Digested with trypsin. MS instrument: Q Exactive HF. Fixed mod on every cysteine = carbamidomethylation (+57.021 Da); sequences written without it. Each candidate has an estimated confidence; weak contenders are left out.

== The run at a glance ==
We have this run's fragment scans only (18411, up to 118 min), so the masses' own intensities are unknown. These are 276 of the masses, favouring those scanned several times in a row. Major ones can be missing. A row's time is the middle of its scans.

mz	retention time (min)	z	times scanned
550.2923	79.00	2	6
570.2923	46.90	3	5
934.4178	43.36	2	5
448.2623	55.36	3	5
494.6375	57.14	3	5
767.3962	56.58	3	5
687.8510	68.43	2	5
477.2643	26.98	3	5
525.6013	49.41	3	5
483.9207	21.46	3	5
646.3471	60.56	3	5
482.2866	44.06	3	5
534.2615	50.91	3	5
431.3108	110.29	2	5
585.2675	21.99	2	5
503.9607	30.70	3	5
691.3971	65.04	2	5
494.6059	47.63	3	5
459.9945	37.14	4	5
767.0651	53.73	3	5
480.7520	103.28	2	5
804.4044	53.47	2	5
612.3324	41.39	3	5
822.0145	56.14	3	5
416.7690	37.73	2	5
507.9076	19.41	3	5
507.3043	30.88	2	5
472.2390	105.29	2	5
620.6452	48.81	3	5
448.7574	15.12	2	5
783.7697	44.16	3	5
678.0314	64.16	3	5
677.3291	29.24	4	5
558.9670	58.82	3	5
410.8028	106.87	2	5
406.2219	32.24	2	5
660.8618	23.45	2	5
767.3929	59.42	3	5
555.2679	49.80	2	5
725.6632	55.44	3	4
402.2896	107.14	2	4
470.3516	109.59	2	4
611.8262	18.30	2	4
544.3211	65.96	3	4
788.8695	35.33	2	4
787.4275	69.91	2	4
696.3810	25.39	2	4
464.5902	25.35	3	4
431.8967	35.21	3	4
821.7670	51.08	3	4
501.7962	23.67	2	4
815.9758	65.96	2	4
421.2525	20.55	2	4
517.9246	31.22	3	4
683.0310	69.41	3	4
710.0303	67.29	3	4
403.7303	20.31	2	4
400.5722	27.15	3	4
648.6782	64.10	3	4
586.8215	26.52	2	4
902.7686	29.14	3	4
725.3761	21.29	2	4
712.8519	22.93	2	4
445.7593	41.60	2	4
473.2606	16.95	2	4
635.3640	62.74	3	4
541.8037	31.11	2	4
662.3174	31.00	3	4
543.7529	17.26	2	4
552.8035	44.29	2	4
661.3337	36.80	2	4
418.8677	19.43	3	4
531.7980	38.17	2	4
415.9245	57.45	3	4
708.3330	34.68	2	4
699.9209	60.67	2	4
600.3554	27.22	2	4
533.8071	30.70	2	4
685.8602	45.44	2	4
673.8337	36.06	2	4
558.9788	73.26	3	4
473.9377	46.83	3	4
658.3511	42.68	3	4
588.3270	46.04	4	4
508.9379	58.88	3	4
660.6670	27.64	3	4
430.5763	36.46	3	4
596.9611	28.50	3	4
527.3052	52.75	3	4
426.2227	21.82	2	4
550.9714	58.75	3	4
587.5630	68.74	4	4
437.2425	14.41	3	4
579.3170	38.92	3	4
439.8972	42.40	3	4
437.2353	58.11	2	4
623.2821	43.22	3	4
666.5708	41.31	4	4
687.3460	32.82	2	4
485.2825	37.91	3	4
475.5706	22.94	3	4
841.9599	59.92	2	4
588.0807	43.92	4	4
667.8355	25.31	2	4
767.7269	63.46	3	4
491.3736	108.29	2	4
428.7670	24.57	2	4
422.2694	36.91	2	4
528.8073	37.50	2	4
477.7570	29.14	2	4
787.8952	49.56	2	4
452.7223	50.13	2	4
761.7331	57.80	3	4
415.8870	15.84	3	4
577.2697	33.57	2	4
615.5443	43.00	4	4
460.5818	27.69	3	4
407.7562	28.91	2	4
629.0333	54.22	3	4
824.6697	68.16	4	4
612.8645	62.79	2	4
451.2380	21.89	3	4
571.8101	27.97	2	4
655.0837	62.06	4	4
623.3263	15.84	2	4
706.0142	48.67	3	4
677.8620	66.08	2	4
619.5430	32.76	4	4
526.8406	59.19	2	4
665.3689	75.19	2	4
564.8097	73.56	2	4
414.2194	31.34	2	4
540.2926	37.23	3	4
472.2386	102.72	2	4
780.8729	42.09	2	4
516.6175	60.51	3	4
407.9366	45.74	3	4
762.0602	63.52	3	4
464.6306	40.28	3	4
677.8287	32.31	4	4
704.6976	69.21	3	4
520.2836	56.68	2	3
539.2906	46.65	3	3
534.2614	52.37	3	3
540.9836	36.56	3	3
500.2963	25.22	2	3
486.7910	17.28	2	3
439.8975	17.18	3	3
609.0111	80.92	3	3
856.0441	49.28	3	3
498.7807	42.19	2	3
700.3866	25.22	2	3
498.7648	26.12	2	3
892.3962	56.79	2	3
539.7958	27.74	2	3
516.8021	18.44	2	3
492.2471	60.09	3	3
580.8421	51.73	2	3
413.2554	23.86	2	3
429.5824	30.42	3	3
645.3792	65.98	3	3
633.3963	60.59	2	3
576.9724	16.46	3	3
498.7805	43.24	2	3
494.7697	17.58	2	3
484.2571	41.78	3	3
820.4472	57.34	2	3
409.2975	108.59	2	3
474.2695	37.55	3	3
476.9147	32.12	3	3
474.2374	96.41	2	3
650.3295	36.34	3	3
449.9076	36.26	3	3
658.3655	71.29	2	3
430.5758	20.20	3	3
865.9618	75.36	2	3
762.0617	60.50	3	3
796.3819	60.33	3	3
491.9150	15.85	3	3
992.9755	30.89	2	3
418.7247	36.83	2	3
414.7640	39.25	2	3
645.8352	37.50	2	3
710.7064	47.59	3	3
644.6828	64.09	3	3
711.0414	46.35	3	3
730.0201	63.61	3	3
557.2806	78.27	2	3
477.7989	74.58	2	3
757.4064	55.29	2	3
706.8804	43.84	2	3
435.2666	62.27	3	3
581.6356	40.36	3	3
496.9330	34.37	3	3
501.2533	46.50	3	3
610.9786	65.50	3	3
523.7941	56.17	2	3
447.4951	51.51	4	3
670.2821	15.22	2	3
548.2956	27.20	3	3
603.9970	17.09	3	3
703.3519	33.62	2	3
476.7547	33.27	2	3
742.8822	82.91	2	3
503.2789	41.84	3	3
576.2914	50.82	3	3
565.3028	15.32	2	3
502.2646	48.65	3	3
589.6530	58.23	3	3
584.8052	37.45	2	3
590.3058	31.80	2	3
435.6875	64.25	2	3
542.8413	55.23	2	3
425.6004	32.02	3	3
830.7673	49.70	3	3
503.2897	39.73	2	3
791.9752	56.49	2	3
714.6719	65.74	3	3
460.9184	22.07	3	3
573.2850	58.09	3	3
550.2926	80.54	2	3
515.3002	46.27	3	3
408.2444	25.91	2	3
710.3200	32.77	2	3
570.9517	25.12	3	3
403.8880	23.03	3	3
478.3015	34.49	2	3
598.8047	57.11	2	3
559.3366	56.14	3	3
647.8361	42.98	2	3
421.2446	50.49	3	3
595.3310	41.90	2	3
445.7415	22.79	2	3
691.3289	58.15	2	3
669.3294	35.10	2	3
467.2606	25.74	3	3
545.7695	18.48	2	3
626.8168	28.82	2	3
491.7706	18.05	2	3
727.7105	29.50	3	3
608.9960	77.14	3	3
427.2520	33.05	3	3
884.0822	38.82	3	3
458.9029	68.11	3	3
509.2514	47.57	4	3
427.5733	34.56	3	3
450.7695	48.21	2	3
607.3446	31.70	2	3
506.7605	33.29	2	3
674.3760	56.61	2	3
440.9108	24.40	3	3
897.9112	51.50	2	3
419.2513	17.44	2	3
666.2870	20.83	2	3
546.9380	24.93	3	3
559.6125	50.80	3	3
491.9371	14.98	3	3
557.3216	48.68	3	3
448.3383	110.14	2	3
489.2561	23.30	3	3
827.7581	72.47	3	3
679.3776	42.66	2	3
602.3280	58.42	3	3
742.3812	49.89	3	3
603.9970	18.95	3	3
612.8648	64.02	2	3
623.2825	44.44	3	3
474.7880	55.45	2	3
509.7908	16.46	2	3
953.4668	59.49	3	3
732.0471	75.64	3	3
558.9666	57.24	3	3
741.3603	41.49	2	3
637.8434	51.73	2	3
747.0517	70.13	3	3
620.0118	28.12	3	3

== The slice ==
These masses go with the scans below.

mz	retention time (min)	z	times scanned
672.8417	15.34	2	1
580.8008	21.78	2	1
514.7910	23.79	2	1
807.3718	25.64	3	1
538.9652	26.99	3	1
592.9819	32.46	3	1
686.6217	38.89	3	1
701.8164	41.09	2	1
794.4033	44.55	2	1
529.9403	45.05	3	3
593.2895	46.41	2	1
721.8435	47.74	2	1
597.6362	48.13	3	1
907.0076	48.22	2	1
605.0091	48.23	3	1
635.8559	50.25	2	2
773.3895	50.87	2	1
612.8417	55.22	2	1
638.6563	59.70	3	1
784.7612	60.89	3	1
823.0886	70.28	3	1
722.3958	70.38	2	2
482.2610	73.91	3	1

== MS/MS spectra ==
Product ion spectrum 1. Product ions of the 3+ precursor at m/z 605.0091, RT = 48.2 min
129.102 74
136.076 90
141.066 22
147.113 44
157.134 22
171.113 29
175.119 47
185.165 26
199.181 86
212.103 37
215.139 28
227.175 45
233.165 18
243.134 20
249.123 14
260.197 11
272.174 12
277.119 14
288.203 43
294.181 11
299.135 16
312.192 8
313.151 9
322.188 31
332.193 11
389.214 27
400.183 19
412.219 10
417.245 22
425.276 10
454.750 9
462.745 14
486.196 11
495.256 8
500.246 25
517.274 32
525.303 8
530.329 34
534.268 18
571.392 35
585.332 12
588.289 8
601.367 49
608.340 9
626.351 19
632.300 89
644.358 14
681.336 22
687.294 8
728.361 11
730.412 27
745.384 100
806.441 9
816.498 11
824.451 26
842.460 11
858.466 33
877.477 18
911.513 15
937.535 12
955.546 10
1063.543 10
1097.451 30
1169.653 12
Suggested sequence: ILSQTTPTLILDQGNAK
Probability: 99%
Also possible: nothing close
Peak annotations:
- y7, 745.384
- y6, 632.300
- a2, 199.181
- y1-H2O, 129.102
- b2, 227.175
- y1, 147.113
- y8, 858.466
- y5, 517.274
- y4, 389.214
- b8-H2O, 824.451
- y5-NH3, 500.246
- b6-H2O, 626.351
- b6, 644.358
- y11++, 585.332
- b9-H2O, 937.535
- y11, 1169.653
- b8, 842.460
- int PTL-H2O, 294.181
- y3, 332.193
- y7-NH3, 728.361
- b9, 955.546
- int PTLI, 425.276
- b5-H2O, 525.303
- int PTL, 312.192

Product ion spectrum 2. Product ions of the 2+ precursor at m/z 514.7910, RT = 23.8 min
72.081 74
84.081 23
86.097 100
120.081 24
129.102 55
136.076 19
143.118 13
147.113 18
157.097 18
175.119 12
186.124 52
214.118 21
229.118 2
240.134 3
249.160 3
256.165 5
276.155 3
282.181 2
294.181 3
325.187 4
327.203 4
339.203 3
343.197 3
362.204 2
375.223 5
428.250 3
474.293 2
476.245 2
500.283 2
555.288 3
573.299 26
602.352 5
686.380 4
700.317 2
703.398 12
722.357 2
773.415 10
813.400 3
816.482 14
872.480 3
Suggested sequence: GVVSLPNGTGK
Probability: 99%
Also possible: nothing close
Peak annotations:
- Imm-L/I, 86.097
- Imm-V, 72.081
- a2, 129.102
- y2-H2O, 186.124
- y6, 573.299
- Imm-K-NH3, 84.081
- b2, 157.097
- y1, 147.113
- y8, 773.415
- b3, 256.165
- y7, 686.380
- b4-H2O, 325.187
- b4, 343.197
- y9, 872.480
- y6-H2O, 555.288
- y4, 362.204
- y5, 476.245

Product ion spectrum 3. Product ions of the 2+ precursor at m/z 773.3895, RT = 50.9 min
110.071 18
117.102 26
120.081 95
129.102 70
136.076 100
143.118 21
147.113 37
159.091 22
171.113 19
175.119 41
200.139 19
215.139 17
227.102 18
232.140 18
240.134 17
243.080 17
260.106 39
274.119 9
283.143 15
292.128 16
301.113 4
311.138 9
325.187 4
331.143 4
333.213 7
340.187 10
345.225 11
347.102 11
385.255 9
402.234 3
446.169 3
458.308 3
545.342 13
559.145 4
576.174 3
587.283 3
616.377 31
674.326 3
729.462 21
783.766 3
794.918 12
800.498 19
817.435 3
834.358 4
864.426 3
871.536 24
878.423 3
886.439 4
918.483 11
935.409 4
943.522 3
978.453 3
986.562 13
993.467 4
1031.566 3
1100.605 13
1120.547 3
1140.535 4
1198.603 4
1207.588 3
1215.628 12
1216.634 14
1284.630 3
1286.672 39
Suggested sequence: VCADNDAAIASIIGR
Probability: 99%
Also possible: nothing close
Peak annotations:
- y1, 175.119
- y13, 1286.672
- b2, 260.106
- y6, 616.377
- y9, 871.536
- y7, 729.462
- y8, 800.498
- y2, 232.140
- y12 13C, 1216.634
- y11, 1100.605
- y10, 986.562
- y5, 545.342
- y12, 1215.628
- int CAD, 347.102
- y3, 345.225
- int ADN, 301.113
- y12-NH3, 1198.603
- b3, 331.143
- b4, 446.169
- y4, 458.308
Probably mixed in: FGSLFDANQTMVSK [z=2] - y1 147.113, b3 292.128, y3 333.213, y9 993.467, y10 1140.535

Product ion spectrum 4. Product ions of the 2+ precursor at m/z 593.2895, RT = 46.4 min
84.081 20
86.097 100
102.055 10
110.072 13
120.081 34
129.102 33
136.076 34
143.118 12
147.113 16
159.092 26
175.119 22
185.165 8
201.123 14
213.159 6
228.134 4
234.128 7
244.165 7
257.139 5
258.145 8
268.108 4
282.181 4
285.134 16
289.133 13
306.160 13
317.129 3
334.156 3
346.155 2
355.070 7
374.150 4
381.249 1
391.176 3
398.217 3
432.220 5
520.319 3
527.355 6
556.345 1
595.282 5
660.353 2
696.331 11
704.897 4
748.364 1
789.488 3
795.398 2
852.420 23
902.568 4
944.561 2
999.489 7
Suggested sequence: WFGVTYAADR
Probability: 99%
Also possible: nothing close
Peak annotations:
- Imm-Y, 136.076
- Imm-F, 120.081
- Imm-W, 159.092
- y8, 852.420
- y1, 175.119
- a2, 306.160
- y6, 696.331
- int GVT, 258.145
- y9, 999.489
- y5, 595.282
- y4, 432.220
- b2, 334.156
- b3, 391.176
- y7, 795.398

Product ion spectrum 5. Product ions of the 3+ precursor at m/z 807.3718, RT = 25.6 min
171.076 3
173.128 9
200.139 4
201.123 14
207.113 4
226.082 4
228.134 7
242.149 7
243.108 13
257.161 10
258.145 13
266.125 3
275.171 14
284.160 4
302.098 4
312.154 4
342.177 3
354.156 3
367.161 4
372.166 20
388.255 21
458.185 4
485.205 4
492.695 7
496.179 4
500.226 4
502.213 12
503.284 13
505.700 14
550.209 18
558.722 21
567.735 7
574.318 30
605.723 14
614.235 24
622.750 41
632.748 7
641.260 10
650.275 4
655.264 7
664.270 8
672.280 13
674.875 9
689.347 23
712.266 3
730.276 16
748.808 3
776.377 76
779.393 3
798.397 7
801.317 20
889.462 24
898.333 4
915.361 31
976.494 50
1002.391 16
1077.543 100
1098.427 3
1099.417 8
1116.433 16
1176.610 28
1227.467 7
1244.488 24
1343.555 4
Suggested sequence: AYHQDDANSNQVTSISDADLQK
Probability: 99%
Also possible: nothing close
Peak annotations:
- y10, 1077.543
- y7, 776.377
- y9, 976.494
- b11++, 622.750
- b8, 915.361
- y5, 574.318
- y11, 1176.610
- b11-NH3++, 614.235
- b11, 1244.488
- y8, 889.462
- y6, 689.347
- b10++, 558.722
- y3, 388.255
- b7, 801.317
- b3, 372.166
- b10-NH3++, 550.209
- b10, 1116.433
- b9, 1002.391
- b6, 730.276
- y2, 275.171
- int VT, 201.123
- b12++, 672.280
- int NQ, 243.108
- y2-NH3, 258.145
- y4, 503.284
- y2-H2O, 257.161
- int VT-CO, 173.128
- b10-NH3, 1099.417
- b11-NH3, 1227.467
- b9-H2O++, 492.695
- int LQ, 242.149
- int QV, 228.134
- b4, 500.226
- int QV-CO, 200.139
- b8++, 458.185
- b8-NH3, 898.333
- b12, 1343.555
- int HQDD, 496.179
- a2, 207.113
- int DDA, 302.098
- b6-H2O, 712.266
- int HQ, 266.125
- int NQV, 342.177
- b10-H2O, 1098.427
- b3-H2O, 354.156

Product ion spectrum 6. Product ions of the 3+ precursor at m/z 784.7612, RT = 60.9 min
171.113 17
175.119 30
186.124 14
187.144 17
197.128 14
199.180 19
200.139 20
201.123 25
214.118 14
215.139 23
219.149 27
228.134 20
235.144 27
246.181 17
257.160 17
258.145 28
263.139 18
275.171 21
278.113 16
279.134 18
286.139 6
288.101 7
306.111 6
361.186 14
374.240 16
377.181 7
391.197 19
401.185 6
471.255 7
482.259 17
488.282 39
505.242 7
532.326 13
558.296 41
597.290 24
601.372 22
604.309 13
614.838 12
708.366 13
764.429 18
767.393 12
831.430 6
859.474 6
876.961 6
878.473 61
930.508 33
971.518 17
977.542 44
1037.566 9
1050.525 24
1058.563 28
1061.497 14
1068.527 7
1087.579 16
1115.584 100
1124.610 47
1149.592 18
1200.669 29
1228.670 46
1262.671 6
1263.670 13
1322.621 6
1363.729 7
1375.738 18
Suggested sequence: VYLRPETAQGIFVNYLNVQK
Probability: 99%
Also possible: nothing close
Peak annotations:
- b10, 1115.584
- y7, 878.473
- y9, 1124.610
- b11, 1228.670
- y8, 977.542
- b10++, 558.296
- y4, 488.282
- b8, 930.508
- a11, 1200.669
- y2-NH3, 258.145
- b9, 1058.563
- a2, 235.144
- y5, 601.372
- y2, 275.171
- int LN, 228.134
- int LN-CO, 200.139
- int NYL, 391.197
- y6, 764.429
- b12, 1375.738
- b2, 263.139
- y2-H2O, 257.160
- int GI, 171.113
- int NY, 278.113
- y3, 374.240
- int VN, 214.118
- int VN-CO, 186.124
- int FVN, 361.186
- b4, 532.326
- b11++, 614.838
- y4-NH3, 471.255
- int VNY, 377.181
- int NYLN, 505.242
- b7, 859.474

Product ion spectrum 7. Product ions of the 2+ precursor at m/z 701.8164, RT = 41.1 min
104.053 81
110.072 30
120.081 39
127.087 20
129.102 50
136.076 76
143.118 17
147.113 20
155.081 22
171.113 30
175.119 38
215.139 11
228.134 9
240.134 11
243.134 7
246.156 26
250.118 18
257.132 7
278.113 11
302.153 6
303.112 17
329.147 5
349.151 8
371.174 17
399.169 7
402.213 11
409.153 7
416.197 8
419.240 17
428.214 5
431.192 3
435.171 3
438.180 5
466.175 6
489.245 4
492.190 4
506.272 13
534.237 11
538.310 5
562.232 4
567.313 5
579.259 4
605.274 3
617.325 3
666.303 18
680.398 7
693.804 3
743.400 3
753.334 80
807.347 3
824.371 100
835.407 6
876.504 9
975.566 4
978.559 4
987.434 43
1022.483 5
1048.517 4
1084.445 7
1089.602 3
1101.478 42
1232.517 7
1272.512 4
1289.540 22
Suggested sequence: IGMNYASCSPFR
Probability: 99%
Also possible: nothing close
Peak annotations:
- y7, 824.371
- Imm-M, 104.053
- y6, 753.334
- Imm-Y, 136.076
- y8, 987.434
- y9, 1101.478
- Imm-F, 120.081
- y1, 175.119
- b2, 171.113
- y11, 1289.540
- int NY-CO, 250.118
- y5, 666.303
- a2, 143.118
- y3, 419.240
- int GMN, 303.112
- y4, 506.272
- y3-NH3, 402.213
- int NY, 278.113
- b4, 416.197
- int NYA, 349.151
- y10, 1232.517
- int MNY, 409.153
- b4-NH3, 399.169
- y9-NH3, 1084.445
- b3, 302.153
- int GMNY, 466.175
- b5-NH3, 562.232
- y4-NH3, 489.245
- int CSPF, 492.190
- b5, 579.259
- y11-NH3, 1272.512
- y7-NH3, 807.347

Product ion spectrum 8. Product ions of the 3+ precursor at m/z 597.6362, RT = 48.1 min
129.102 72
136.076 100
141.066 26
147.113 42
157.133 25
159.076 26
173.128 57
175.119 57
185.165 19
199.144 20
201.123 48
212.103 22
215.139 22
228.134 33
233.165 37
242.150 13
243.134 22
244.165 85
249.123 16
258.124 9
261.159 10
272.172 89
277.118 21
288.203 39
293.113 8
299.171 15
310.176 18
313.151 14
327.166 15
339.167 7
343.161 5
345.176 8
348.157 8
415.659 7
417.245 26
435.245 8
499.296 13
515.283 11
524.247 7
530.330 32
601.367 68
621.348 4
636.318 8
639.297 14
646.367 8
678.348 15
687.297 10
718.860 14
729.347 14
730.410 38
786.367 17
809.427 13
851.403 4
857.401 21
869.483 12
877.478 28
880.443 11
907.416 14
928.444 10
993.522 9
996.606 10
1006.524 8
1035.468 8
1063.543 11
Suggested sequence: ASSVVQALQNDYGVDPK
Probability: 99%
Also possible: nothing close
Peak annotations:
- Imm-Y, 136.076
- y2, 244.165
- y1-H2O, 129.102
- y1, 147.113
- b2, 159.076
- b2-H2O, 141.066
- b4-H2O, 327.166
- y6, 678.348
- int VQA, 299.171
- y8, 907.416
- y5, 515.283
- y9, 1035.468
- b4, 345.176

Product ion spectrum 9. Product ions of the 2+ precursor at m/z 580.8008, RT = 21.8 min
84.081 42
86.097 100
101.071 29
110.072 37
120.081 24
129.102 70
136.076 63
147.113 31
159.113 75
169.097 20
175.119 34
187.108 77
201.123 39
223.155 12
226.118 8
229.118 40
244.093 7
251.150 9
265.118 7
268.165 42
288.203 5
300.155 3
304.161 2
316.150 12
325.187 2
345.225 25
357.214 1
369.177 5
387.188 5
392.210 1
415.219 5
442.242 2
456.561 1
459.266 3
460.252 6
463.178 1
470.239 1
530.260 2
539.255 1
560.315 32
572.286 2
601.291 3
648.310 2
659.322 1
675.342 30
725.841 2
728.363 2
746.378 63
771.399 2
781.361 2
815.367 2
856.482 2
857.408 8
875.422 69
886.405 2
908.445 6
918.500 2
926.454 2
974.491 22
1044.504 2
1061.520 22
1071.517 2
Suggested sequence: VSVEADTNGLR
Probability: 99%
Also possible: nothing close
Peak annotations:
- Imm-L/I, 86.097
- b2, 187.108
- a2, 159.113
- y8, 875.422
- y7, 746.378
- b3-H2O, 268.165
- int VE, 229.118
- int VE-CO, 201.123
- y1, 175.119
- y5, 560.315
- y6, 675.342
- y3, 345.225
- y9, 974.491
- y10, 1061.520
- b2-H2O, 169.097
- int SVE, 316.150
- y8-H2O, 857.408
- int SVEA, 387.188
- y2, 288.203
- b4, 415.219
- y4, 459.266
- int VEA, 300.155
- y10-NH3, 1044.504
- y7-H2O, 728.363
- prec-NH3++, 572.286
- y4-NH3, 442.242

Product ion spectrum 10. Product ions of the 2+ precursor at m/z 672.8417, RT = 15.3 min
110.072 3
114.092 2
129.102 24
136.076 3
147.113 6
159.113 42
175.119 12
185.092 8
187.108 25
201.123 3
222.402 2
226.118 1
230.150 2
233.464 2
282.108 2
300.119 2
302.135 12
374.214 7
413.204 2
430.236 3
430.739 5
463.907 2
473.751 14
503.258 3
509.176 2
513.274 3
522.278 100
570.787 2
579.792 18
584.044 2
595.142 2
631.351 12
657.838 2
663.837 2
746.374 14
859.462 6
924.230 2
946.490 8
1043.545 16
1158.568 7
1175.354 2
Suggested sequence: SVDPSLDKEAQR
Probability: 99%
Also possible: nothing close
Peak annotations:
- y9++, 522.278
- a2, 159.113
- b2, 187.108
- y10++, 579.792
- y9, 1043.545
- y8++, 473.751
- y6, 746.374
- y1, 175.119
- b3, 302.135
- y5, 631.351
- y8, 946.490
- int PS, 185.092
- y3, 374.214
- y10, 1158.568
- y7, 859.462
- y9-H2O++, 513.274
- y4, 503.258
- int SL, 201.123
- y7++, 430.236
- int DPS, 300.119
- y10-H2O++, 570.787
- b8-NH3++, 413.204
- prec-H2O++, 663.837
- int DPS-H2O, 282.108

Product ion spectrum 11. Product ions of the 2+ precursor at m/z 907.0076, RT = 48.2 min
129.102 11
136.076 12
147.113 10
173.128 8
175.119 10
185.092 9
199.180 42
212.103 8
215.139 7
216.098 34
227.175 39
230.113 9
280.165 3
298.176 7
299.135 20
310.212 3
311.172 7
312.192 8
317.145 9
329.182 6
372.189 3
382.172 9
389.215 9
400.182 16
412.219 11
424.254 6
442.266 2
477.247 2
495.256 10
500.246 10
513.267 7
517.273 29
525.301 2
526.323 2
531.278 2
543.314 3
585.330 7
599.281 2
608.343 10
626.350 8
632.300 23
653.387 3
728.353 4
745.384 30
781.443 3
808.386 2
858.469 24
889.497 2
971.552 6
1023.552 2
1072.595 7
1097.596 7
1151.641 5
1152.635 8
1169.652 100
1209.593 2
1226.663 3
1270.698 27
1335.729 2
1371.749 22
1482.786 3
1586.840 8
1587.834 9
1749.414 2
Same neutral mass as scan 1, at another charge and at about the same time. The peaks in common include scan 1's y1, y4, y5, y6, y7, y8, y11 and y11++.
Suggested sequence: ILSQTTPTLILDQGNAK
Probability: 99%
Also possible: nothing close
Peak annotations:
- y11, 1169.652
- a2, 199.180
- b2, 227.175
- int SQ, 216.098
- y7, 745.384
- y5, 517.273
- y12, 1270.698
- y8, 858.469
- y6, 632.300
- y13, 1371.749
- int SQT-H2O, 299.135
- y1-H2O, 129.102
- y1, 147.113
- y5-NH3, 500.246
- int SQT, 317.145
- y15 13C, 1587.834
- y4, 389.215
- int QT, 230.113
- y15, 1586.840
- int PTL, 312.192
- b6-H2O, 626.350
- int QT-H2O, 212.103
- y11-NH3, 1152.635
- y11++, 585.330
- int LSQ-H2O, 311.172
- int TL, 215.139
- y10, 1072.595
- int LSQ, 329.182
- y9, 971.552
- b4-H2O, 424.254
- y11-H2O, 1151.641
- y7-NH3, 728.353
- b5, 543.314
- int PTLILD, 653.387
- y14-NH3, 1482.786
- y4-NH3, 372.189
- b5-H2O, 525.301
- b4, 442.266

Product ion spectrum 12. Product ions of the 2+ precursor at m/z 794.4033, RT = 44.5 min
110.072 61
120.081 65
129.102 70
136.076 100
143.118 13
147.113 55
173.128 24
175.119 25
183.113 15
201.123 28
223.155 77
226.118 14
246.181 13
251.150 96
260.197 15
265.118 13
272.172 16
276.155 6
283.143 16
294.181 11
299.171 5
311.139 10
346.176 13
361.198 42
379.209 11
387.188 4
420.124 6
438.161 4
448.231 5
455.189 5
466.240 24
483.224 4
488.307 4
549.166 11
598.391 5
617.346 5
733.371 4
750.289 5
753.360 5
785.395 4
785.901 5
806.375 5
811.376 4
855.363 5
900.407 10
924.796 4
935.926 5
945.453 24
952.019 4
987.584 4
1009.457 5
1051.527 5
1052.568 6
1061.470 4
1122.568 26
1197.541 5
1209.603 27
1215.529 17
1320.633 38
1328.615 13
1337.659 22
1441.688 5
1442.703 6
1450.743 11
Suggested sequence: HLQSPSSSFEDLLK
Probability: 99%
Also possible: nothing close
Peak annotations:
- b2, 251.150
- a2, 223.155
- y1-H2O, 129.102
- Imm-F, 120.081
- Imm-H, 110.072
- y1, 147.113
- b3-H2O, 361.198
- y12-NH3, 1320.633
- y11, 1209.603
- y10, 1122.568
- b4, 466.240
- y12, 1337.659
- b11, 1215.529
- y2, 260.197
- b12, 1328.615
- b3, 379.209
- y13, 1450.743
- b13 13C, 1442.703
- b4-H2O, 448.231
- b13, 1441.688
- prec-H2O++ 13C, 785.901
- y5, 617.346
- b8-H2O, 806.375
- prec-H2O++, 785.395
- y4, 488.307

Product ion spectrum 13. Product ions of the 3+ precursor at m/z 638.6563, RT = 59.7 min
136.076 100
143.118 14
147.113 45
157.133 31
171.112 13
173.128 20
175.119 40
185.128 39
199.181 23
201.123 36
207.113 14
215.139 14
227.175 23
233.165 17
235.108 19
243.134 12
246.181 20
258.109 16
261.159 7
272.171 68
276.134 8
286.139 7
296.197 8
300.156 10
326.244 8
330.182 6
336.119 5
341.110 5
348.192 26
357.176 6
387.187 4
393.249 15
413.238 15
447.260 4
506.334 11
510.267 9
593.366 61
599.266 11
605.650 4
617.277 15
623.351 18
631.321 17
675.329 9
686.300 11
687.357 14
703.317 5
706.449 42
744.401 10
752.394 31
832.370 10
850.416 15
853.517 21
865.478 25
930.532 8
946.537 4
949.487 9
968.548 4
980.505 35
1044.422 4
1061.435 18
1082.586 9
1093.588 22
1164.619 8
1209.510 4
Suggested sequence: KEEETSQNDFISLFVK
Probability: 99%
Also possible: nothing close
Peak annotations:
- y5, 593.366
- y1, 147.113
- y6, 706.449
- int FIS, 348.192
- y7, 853.517
- y2, 246.181
- b9, 1061.435
- y3, 393.249
- b5, 617.277
- b5-H2O, 599.266
- b6-H2O, 686.300
- y4, 506.334
- b7, 832.370
- y9, 1082.586
- int FIS-H2O, 330.182
- int SLFV, 447.260
- b3, 387.187
- y8, 968.548

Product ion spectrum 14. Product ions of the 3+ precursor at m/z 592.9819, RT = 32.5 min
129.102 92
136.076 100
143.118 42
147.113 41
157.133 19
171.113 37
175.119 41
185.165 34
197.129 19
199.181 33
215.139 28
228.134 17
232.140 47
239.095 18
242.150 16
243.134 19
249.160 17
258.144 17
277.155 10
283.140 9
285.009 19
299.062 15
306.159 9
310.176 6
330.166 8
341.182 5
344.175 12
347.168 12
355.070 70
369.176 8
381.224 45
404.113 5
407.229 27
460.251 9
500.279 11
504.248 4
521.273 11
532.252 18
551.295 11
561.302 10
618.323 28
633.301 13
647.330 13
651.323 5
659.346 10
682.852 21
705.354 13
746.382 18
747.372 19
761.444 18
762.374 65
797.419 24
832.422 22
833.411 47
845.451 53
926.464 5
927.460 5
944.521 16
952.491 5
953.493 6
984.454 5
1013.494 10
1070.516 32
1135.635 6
Suggested sequence: KQFLGDGVVAGSGTIDGR
Probability: 99%
Also possible: nothing close
Peak annotations:
- y8, 762.374
- b8, 845.451
- y2, 232.140
- y9, 833.411
- y1, 175.119
- y6, 618.323
- b7, 746.382
- int VAG, 228.134
- b9, 944.521
- y7, 705.354
- y7-H2O++, 344.175
- y3, 347.168
- b14++, 659.346
- y5, 561.302
- y4, 460.251
- int TID, 330.166

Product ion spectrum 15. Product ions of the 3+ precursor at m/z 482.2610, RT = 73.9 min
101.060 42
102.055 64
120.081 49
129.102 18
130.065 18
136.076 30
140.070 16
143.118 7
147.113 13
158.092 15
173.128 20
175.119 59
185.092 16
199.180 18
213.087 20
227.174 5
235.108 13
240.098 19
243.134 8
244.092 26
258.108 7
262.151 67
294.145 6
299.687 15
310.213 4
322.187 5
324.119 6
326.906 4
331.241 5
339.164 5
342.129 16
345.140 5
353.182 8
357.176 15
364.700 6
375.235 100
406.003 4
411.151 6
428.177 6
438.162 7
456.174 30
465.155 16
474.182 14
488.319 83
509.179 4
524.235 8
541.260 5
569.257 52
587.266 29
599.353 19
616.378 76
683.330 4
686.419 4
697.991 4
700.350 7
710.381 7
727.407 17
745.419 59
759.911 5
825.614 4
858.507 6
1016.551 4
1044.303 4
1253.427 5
Suggested sequence: Q(+0.98)TENLLEQLISR
Probability: 60%
Also possible: QTEN(+0.98)LLEQLISR, probability 40%
The doubt is over which residue is modified.
Peak annotations, taking the likeliest candidate:
- y3, 375.235
- y4, 488.319
- y5, 616.378
- y2, 262.151
- a1, 102.055
- y1, 175.119
- y6, 745.419
- b5-H2O, 569.257
- b4-H2O, 456.174
- b5, 587.266
- int EN, 244.092
- b2-H2O, 213.087
- y5-NH3, 599.353
- int EQ-H2O, 240.098
- int LL-CO, 199.180
- y6-H2O, 727.407
- b3-H2O, 342.129
- y5-H2O++, 299.687
- y1-NH3, 158.092
- int ENL, 357.176
- b4, 474.182
- int LE, 243.134
- b6, 700.350
- int EQ, 258.108
- y6-NH3++, 364.700
- y7, 858.507
- int LL, 227.174
- int ENL-H2O, 339.164
- int TEN, 345.140
- b6-NH3, 683.330

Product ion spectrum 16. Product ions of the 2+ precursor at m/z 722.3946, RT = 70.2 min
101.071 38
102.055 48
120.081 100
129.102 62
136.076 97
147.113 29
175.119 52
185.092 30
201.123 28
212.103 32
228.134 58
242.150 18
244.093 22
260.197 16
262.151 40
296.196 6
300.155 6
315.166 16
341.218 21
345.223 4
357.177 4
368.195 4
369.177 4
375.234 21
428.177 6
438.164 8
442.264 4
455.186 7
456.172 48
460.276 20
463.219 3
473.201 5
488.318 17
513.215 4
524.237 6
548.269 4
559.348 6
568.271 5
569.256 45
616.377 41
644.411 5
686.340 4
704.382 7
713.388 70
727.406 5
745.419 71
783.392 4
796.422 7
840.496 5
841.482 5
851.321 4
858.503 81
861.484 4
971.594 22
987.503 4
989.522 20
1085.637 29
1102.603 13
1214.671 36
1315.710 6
Suggested sequence: QTENLLEQLISR
Probability: 99%
Also possible: nothing close
Peak annotations:
- y7, 858.503
- y6, 745.419
- prec-H2O++, 713.388
- int NL, 228.134
- y1, 175.119
- b4-NH3, 456.172
- Imm-E, 102.055
- b5-NH3, 569.256
- y5, 616.377
- y2, 262.151
- a1, 101.071
- y10, 1214.671
- b2-H2O, 212.103
- y9, 1085.637
- int IS, 201.123
- int EN, 244.093
- y8, 971.594
- y3, 375.234
- int NLL, 341.218
- int QL, 242.150
- y4, 488.318
- b4-H2O, 455.186
- y11, 1315.710
- y7-NH3, 841.482
- y6-H2O, 727.406
- b4, 473.201
- y7-H2O, 840.496
- b5-H2O, 568.271
- int ENL, 357.177
- int QLIS, 442.264

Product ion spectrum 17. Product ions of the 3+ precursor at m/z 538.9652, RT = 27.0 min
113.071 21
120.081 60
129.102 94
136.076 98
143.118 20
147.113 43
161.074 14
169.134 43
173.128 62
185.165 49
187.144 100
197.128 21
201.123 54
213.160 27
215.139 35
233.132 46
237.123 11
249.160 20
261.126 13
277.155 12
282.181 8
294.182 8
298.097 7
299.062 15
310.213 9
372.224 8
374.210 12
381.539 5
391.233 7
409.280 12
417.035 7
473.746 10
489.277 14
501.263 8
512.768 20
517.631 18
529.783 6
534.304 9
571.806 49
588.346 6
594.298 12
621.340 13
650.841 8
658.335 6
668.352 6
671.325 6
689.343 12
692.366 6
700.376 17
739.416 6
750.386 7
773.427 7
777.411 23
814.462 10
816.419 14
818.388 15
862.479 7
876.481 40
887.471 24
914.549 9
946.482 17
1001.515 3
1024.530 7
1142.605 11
Suggested sequence: M(+15.99)IIVPVKEGENIEK
Probability: 99%
Also possible: nothing close
Peak annotations:
- y1-H2O, 129.102
- y10++, 571.806
- a2, 233.132
- y1, 147.113
- b2-CH4SO, 197.128
- prec-CH4SO+++, 517.631
- y8, 946.482
- y7, 818.388
- b2, 261.126
- y11++, 621.340
- b4-CH4SO, 409.280
- b3, 374.210
- y6, 689.343
- y10, 1142.605
- y8++, 473.746
- b3-CH4SO, 310.213

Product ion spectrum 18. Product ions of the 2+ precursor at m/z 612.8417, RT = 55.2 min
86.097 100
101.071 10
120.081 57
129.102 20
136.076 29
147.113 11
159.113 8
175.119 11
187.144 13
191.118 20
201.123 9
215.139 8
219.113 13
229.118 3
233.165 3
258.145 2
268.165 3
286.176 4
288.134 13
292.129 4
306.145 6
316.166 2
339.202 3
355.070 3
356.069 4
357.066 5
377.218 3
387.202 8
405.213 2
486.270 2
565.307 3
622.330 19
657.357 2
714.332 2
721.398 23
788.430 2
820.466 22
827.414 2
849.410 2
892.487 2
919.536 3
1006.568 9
Suggested sequence: AFSVVVGSFGVR
Probability: 99%
Also possible: nothing close
Peak annotations:
- Imm-F, 120.081
- y7, 721.398
- y8, 820.466
- a2, 191.118
- y6, 622.330
- b3-H2O, 288.134
- b2, 219.113
- y1, 175.119
- y10, 1006.568
- b4-H2O, 387.202
- b3, 306.145
- int SVV, 286.176
- int GSF, 292.129
- y9, 919.536
- y5, 565.307
- int SVV-H2O, 268.165
- a4, 377.218
- b4, 405.213
- b5-H2O, 486.270

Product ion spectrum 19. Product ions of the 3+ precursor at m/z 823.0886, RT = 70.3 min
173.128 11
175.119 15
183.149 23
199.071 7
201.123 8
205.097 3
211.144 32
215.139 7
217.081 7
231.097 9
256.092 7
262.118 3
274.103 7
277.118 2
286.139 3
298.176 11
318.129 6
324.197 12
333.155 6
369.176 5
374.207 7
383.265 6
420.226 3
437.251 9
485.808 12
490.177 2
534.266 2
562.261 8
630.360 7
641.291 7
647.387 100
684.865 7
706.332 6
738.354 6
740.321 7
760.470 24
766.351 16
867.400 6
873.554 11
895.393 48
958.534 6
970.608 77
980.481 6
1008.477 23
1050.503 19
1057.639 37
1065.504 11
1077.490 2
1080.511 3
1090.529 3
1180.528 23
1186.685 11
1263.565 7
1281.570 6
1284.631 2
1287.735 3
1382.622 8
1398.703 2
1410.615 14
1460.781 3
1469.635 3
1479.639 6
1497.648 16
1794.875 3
Suggested sequence: FREEGFEIGDTESPIIPLYVR
Probability: 99%
Also possible: nothing close
Peak annotations:
- y5, 647.387
- y8, 970.608
- b7, 895.393
- y9, 1057.639
- int PI, 211.144
- y6, 760.470
- int PI-CO, 183.149
- b10, 1180.528
- b8, 1008.477
- b6, 766.351
- b13, 1497.648
- y1, 175.119
- b12, 1410.615
- y5++, 324.197
- y8++, 485.808
- y10, 1186.685
- b9, 1065.504
- y7, 873.554
- int SPI, 298.176
- y3, 437.251
- int TE, 231.097
- b4, 562.261
- a12, 1382.622
- int DT, 217.081
- b13-H2O++, 740.321
- int GDT, 274.103
- int GDT-H2O, 256.092
- b11++, 641.291
- int DT-H2O, 199.071
- y5-NH3, 630.360
- int PLY, 374.207
- b11-H2O, 1263.565
- b13-H2O, 1479.639
- b11, 1281.570
- int TES, 318.129
- a6, 738.354
- a8, 980.481
- a7, 867.400
- int GF, 205.097
- y11, 1287.735
- int IGD, 286.139
- y3-NH3, 420.226
- int FE, 277.118
- a4, 534.266

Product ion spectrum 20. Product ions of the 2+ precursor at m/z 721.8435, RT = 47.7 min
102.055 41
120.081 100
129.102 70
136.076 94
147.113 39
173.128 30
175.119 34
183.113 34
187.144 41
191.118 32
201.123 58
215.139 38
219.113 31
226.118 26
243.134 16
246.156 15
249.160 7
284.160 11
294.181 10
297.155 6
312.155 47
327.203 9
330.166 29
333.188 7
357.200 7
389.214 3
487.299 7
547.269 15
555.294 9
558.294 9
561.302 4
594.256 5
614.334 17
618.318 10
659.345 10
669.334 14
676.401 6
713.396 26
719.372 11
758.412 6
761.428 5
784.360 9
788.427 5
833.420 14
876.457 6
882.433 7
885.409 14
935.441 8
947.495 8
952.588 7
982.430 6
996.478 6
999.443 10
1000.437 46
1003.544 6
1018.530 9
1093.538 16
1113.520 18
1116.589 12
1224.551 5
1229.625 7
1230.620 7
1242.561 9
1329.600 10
Suggested sequence: SLELDTDSFPYR
Probability: 98%
Also possible: nothing close
Peak annotations:
- Imm-F, 120.081
- Imm-Y, 136.076
- b2, 201.123
- b3-H2O, 312.155
- y8, 1000.437
- Imm-E, 102.055
- int LE-CO, 215.139
- y1, 175.119
- b2-H2O, 183.113
- a2, 173.128
- b3, 330.166
- y9, 1113.520
- int LE, 243.134
- y7, 885.409
- y5, 669.334
- y6, 784.360
- y10, 1242.561
- y8-H2O, 982.430
- y10-H2O, 1224.551

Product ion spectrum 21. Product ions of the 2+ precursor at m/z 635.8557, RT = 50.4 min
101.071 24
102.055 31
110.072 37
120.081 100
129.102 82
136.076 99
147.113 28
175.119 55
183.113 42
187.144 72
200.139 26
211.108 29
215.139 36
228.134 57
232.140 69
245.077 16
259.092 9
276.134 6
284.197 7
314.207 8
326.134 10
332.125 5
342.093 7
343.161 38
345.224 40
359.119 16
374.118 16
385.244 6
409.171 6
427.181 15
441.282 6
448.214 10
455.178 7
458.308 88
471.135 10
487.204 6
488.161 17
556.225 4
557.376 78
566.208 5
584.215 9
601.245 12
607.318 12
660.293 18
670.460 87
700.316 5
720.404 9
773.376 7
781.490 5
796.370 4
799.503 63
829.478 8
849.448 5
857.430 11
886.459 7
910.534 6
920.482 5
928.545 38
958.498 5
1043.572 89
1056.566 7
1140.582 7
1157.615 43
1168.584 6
Suggested sequence: INDEELVLIGR
Probability: 99%
Also possible: nothing close
Peak annotations:
- y9, 1043.572
- y4, 458.308
- y6, 670.460
- y5, 557.376
- y2, 232.140
- y7, 799.503
- b2, 228.134
- y1, 175.119
- y10, 1157.615
- y3, 345.224
- y8, 928.545
- b3, 343.161
- Imm-E, 102.055
- b2-NH3, 211.108
- a2, 200.139
- int NDEE, 488.161
- int DE, 245.077
- int NDE, 359.119
- int DEE, 374.118
- b5, 601.245
- b3-NH3, 326.134
- int EE, 259.092
- b5-NH3, 584.215
- int LIG, 284.197
- y10-NH3, 1140.582
- b4-NH3, 455.178
- y8-H2O, 910.534
- int DEEL, 487.204
- y4-NH3, 441.282
- y7-H2O, 781.490
- b7-NH3, 796.370

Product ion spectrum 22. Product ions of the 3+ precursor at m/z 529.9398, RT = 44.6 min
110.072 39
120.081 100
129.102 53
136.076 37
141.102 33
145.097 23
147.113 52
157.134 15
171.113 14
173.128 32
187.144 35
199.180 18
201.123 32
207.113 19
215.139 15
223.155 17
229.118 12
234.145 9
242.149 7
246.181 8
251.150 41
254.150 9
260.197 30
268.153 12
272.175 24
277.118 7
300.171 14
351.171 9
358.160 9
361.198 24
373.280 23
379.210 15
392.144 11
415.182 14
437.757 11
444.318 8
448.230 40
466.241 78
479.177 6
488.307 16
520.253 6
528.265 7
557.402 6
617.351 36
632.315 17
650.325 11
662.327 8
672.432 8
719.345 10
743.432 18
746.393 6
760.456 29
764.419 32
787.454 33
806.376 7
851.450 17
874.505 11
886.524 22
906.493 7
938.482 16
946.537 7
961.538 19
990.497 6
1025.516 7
The same neutral mass as scan 12, in a different charge state and at about the same time. The peaks in common include that scan's b2, b3, b4, y1, y2, y4 and y5.
Suggested sequence: HLQSPSSSFEDLLK
Probability: 99%
Also possible: nothing close
Peak annotations:
- Imm-F, 120.081
- b4, 466.241
- y1-H2O, 129.102
- y1, 147.113
- b2, 251.150
- b4-H2O, 448.230
- Imm-H, 110.072
- y5, 617.351
- y3++, 187.144
- int DL-CO, 201.123
- y6, 764.419
- y2, 260.197
- b3-H2O, 361.198
- y3, 373.280
- a2, 223.155
- b6-H2O, 632.315
- y7, 851.450
- y8, 938.482
- y4, 488.307
- b3, 379.210
- y5-H2O++, 300.171
- int DL, 229.118
- int FED, 392.144
- b6, 650.325
- b7-H2O, 719.345
- int EDL, 358.160
- b8-H2O, 806.376
- int LQ, 242.149
- y9, 1025.516
- int FE, 277.118
- int SFED, 479.177

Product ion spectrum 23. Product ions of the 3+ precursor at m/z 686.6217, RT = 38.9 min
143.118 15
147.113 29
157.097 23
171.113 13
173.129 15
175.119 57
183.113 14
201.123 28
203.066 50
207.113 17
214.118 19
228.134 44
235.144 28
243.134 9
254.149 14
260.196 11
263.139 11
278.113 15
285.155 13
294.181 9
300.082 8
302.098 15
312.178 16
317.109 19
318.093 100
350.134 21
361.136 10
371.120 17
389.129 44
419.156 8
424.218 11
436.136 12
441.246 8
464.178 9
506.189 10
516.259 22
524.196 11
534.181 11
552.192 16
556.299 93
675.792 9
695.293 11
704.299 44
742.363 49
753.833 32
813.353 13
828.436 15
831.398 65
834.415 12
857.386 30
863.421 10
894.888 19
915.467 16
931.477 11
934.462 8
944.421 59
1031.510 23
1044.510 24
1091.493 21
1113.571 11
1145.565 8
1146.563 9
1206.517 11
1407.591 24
Suggested sequence: SDDAYVGGSDFSDGEPFHR
Probability: 99%
Also possible: nothing close
Peak annotations:
- b3, 318.093
- y4, 556.299
- y8, 944.421
- y1, 175.119
- b2, 203.066
- y6, 742.363
- y13++, 704.299
- b4, 389.129
- y14++, 753.833
- y7, 857.386
- int YV-CO, 235.144
- y13, 1407.591
- int VG, 157.097
- int DAY, 350.134
- y9, 1091.493
- int VGG, 214.118
- int GGSD, 317.109
- b4-H2O, 371.120
- b5, 552.192
- y2, 312.178
- int DDA, 302.098
- y10, 1206.517
- y13-H2O++, 695.293
- a5, 524.196
- int YV, 263.139
- b5-H2O, 534.181
- a4, 361.136
- y12++, 675.792
- b3-H2O, 300.082

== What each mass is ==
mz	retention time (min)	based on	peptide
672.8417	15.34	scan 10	SVDPSLDKEAQR
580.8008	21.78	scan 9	VSVEADTNGLR
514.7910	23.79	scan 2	GVVSLPNGTGK
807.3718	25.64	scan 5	AYHQDDANSNQVTSISDADLQK
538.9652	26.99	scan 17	M(+15.99)IIVPVKEGENIEK
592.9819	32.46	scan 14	KQFLGDGVVAGSGTIDGR
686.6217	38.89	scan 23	SDDAYVGGSDFSDGEPFHR
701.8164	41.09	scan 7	IGMNYASCSPFR
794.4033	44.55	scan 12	HLQSPSSSFEDLLK
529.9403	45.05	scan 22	HLQSPSSSFEDLLK
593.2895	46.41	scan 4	WFGVTYAADR
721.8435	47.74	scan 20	SLELDTDSFPYR
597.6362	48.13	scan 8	ASSVVQALQNDYGVDPK
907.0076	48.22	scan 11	ILSQTTPTLILDQGNAK
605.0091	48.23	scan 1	ILSQTTPTLILDQGNAK
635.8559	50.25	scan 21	INDEELVLIGR
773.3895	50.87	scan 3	VCADNDAAIASIIGR
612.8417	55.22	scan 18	AFSVVVGSFGVR
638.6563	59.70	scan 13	KEEETSQNDFISLFVK
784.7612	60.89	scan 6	VYLRPETAQGIFVNYLNVQK
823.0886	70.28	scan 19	FREEGFEIGDTESPIIPLYVR
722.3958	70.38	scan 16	QTENLLEQLISR
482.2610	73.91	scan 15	Q(+0.98)TENLLEQLISR (site uncertain)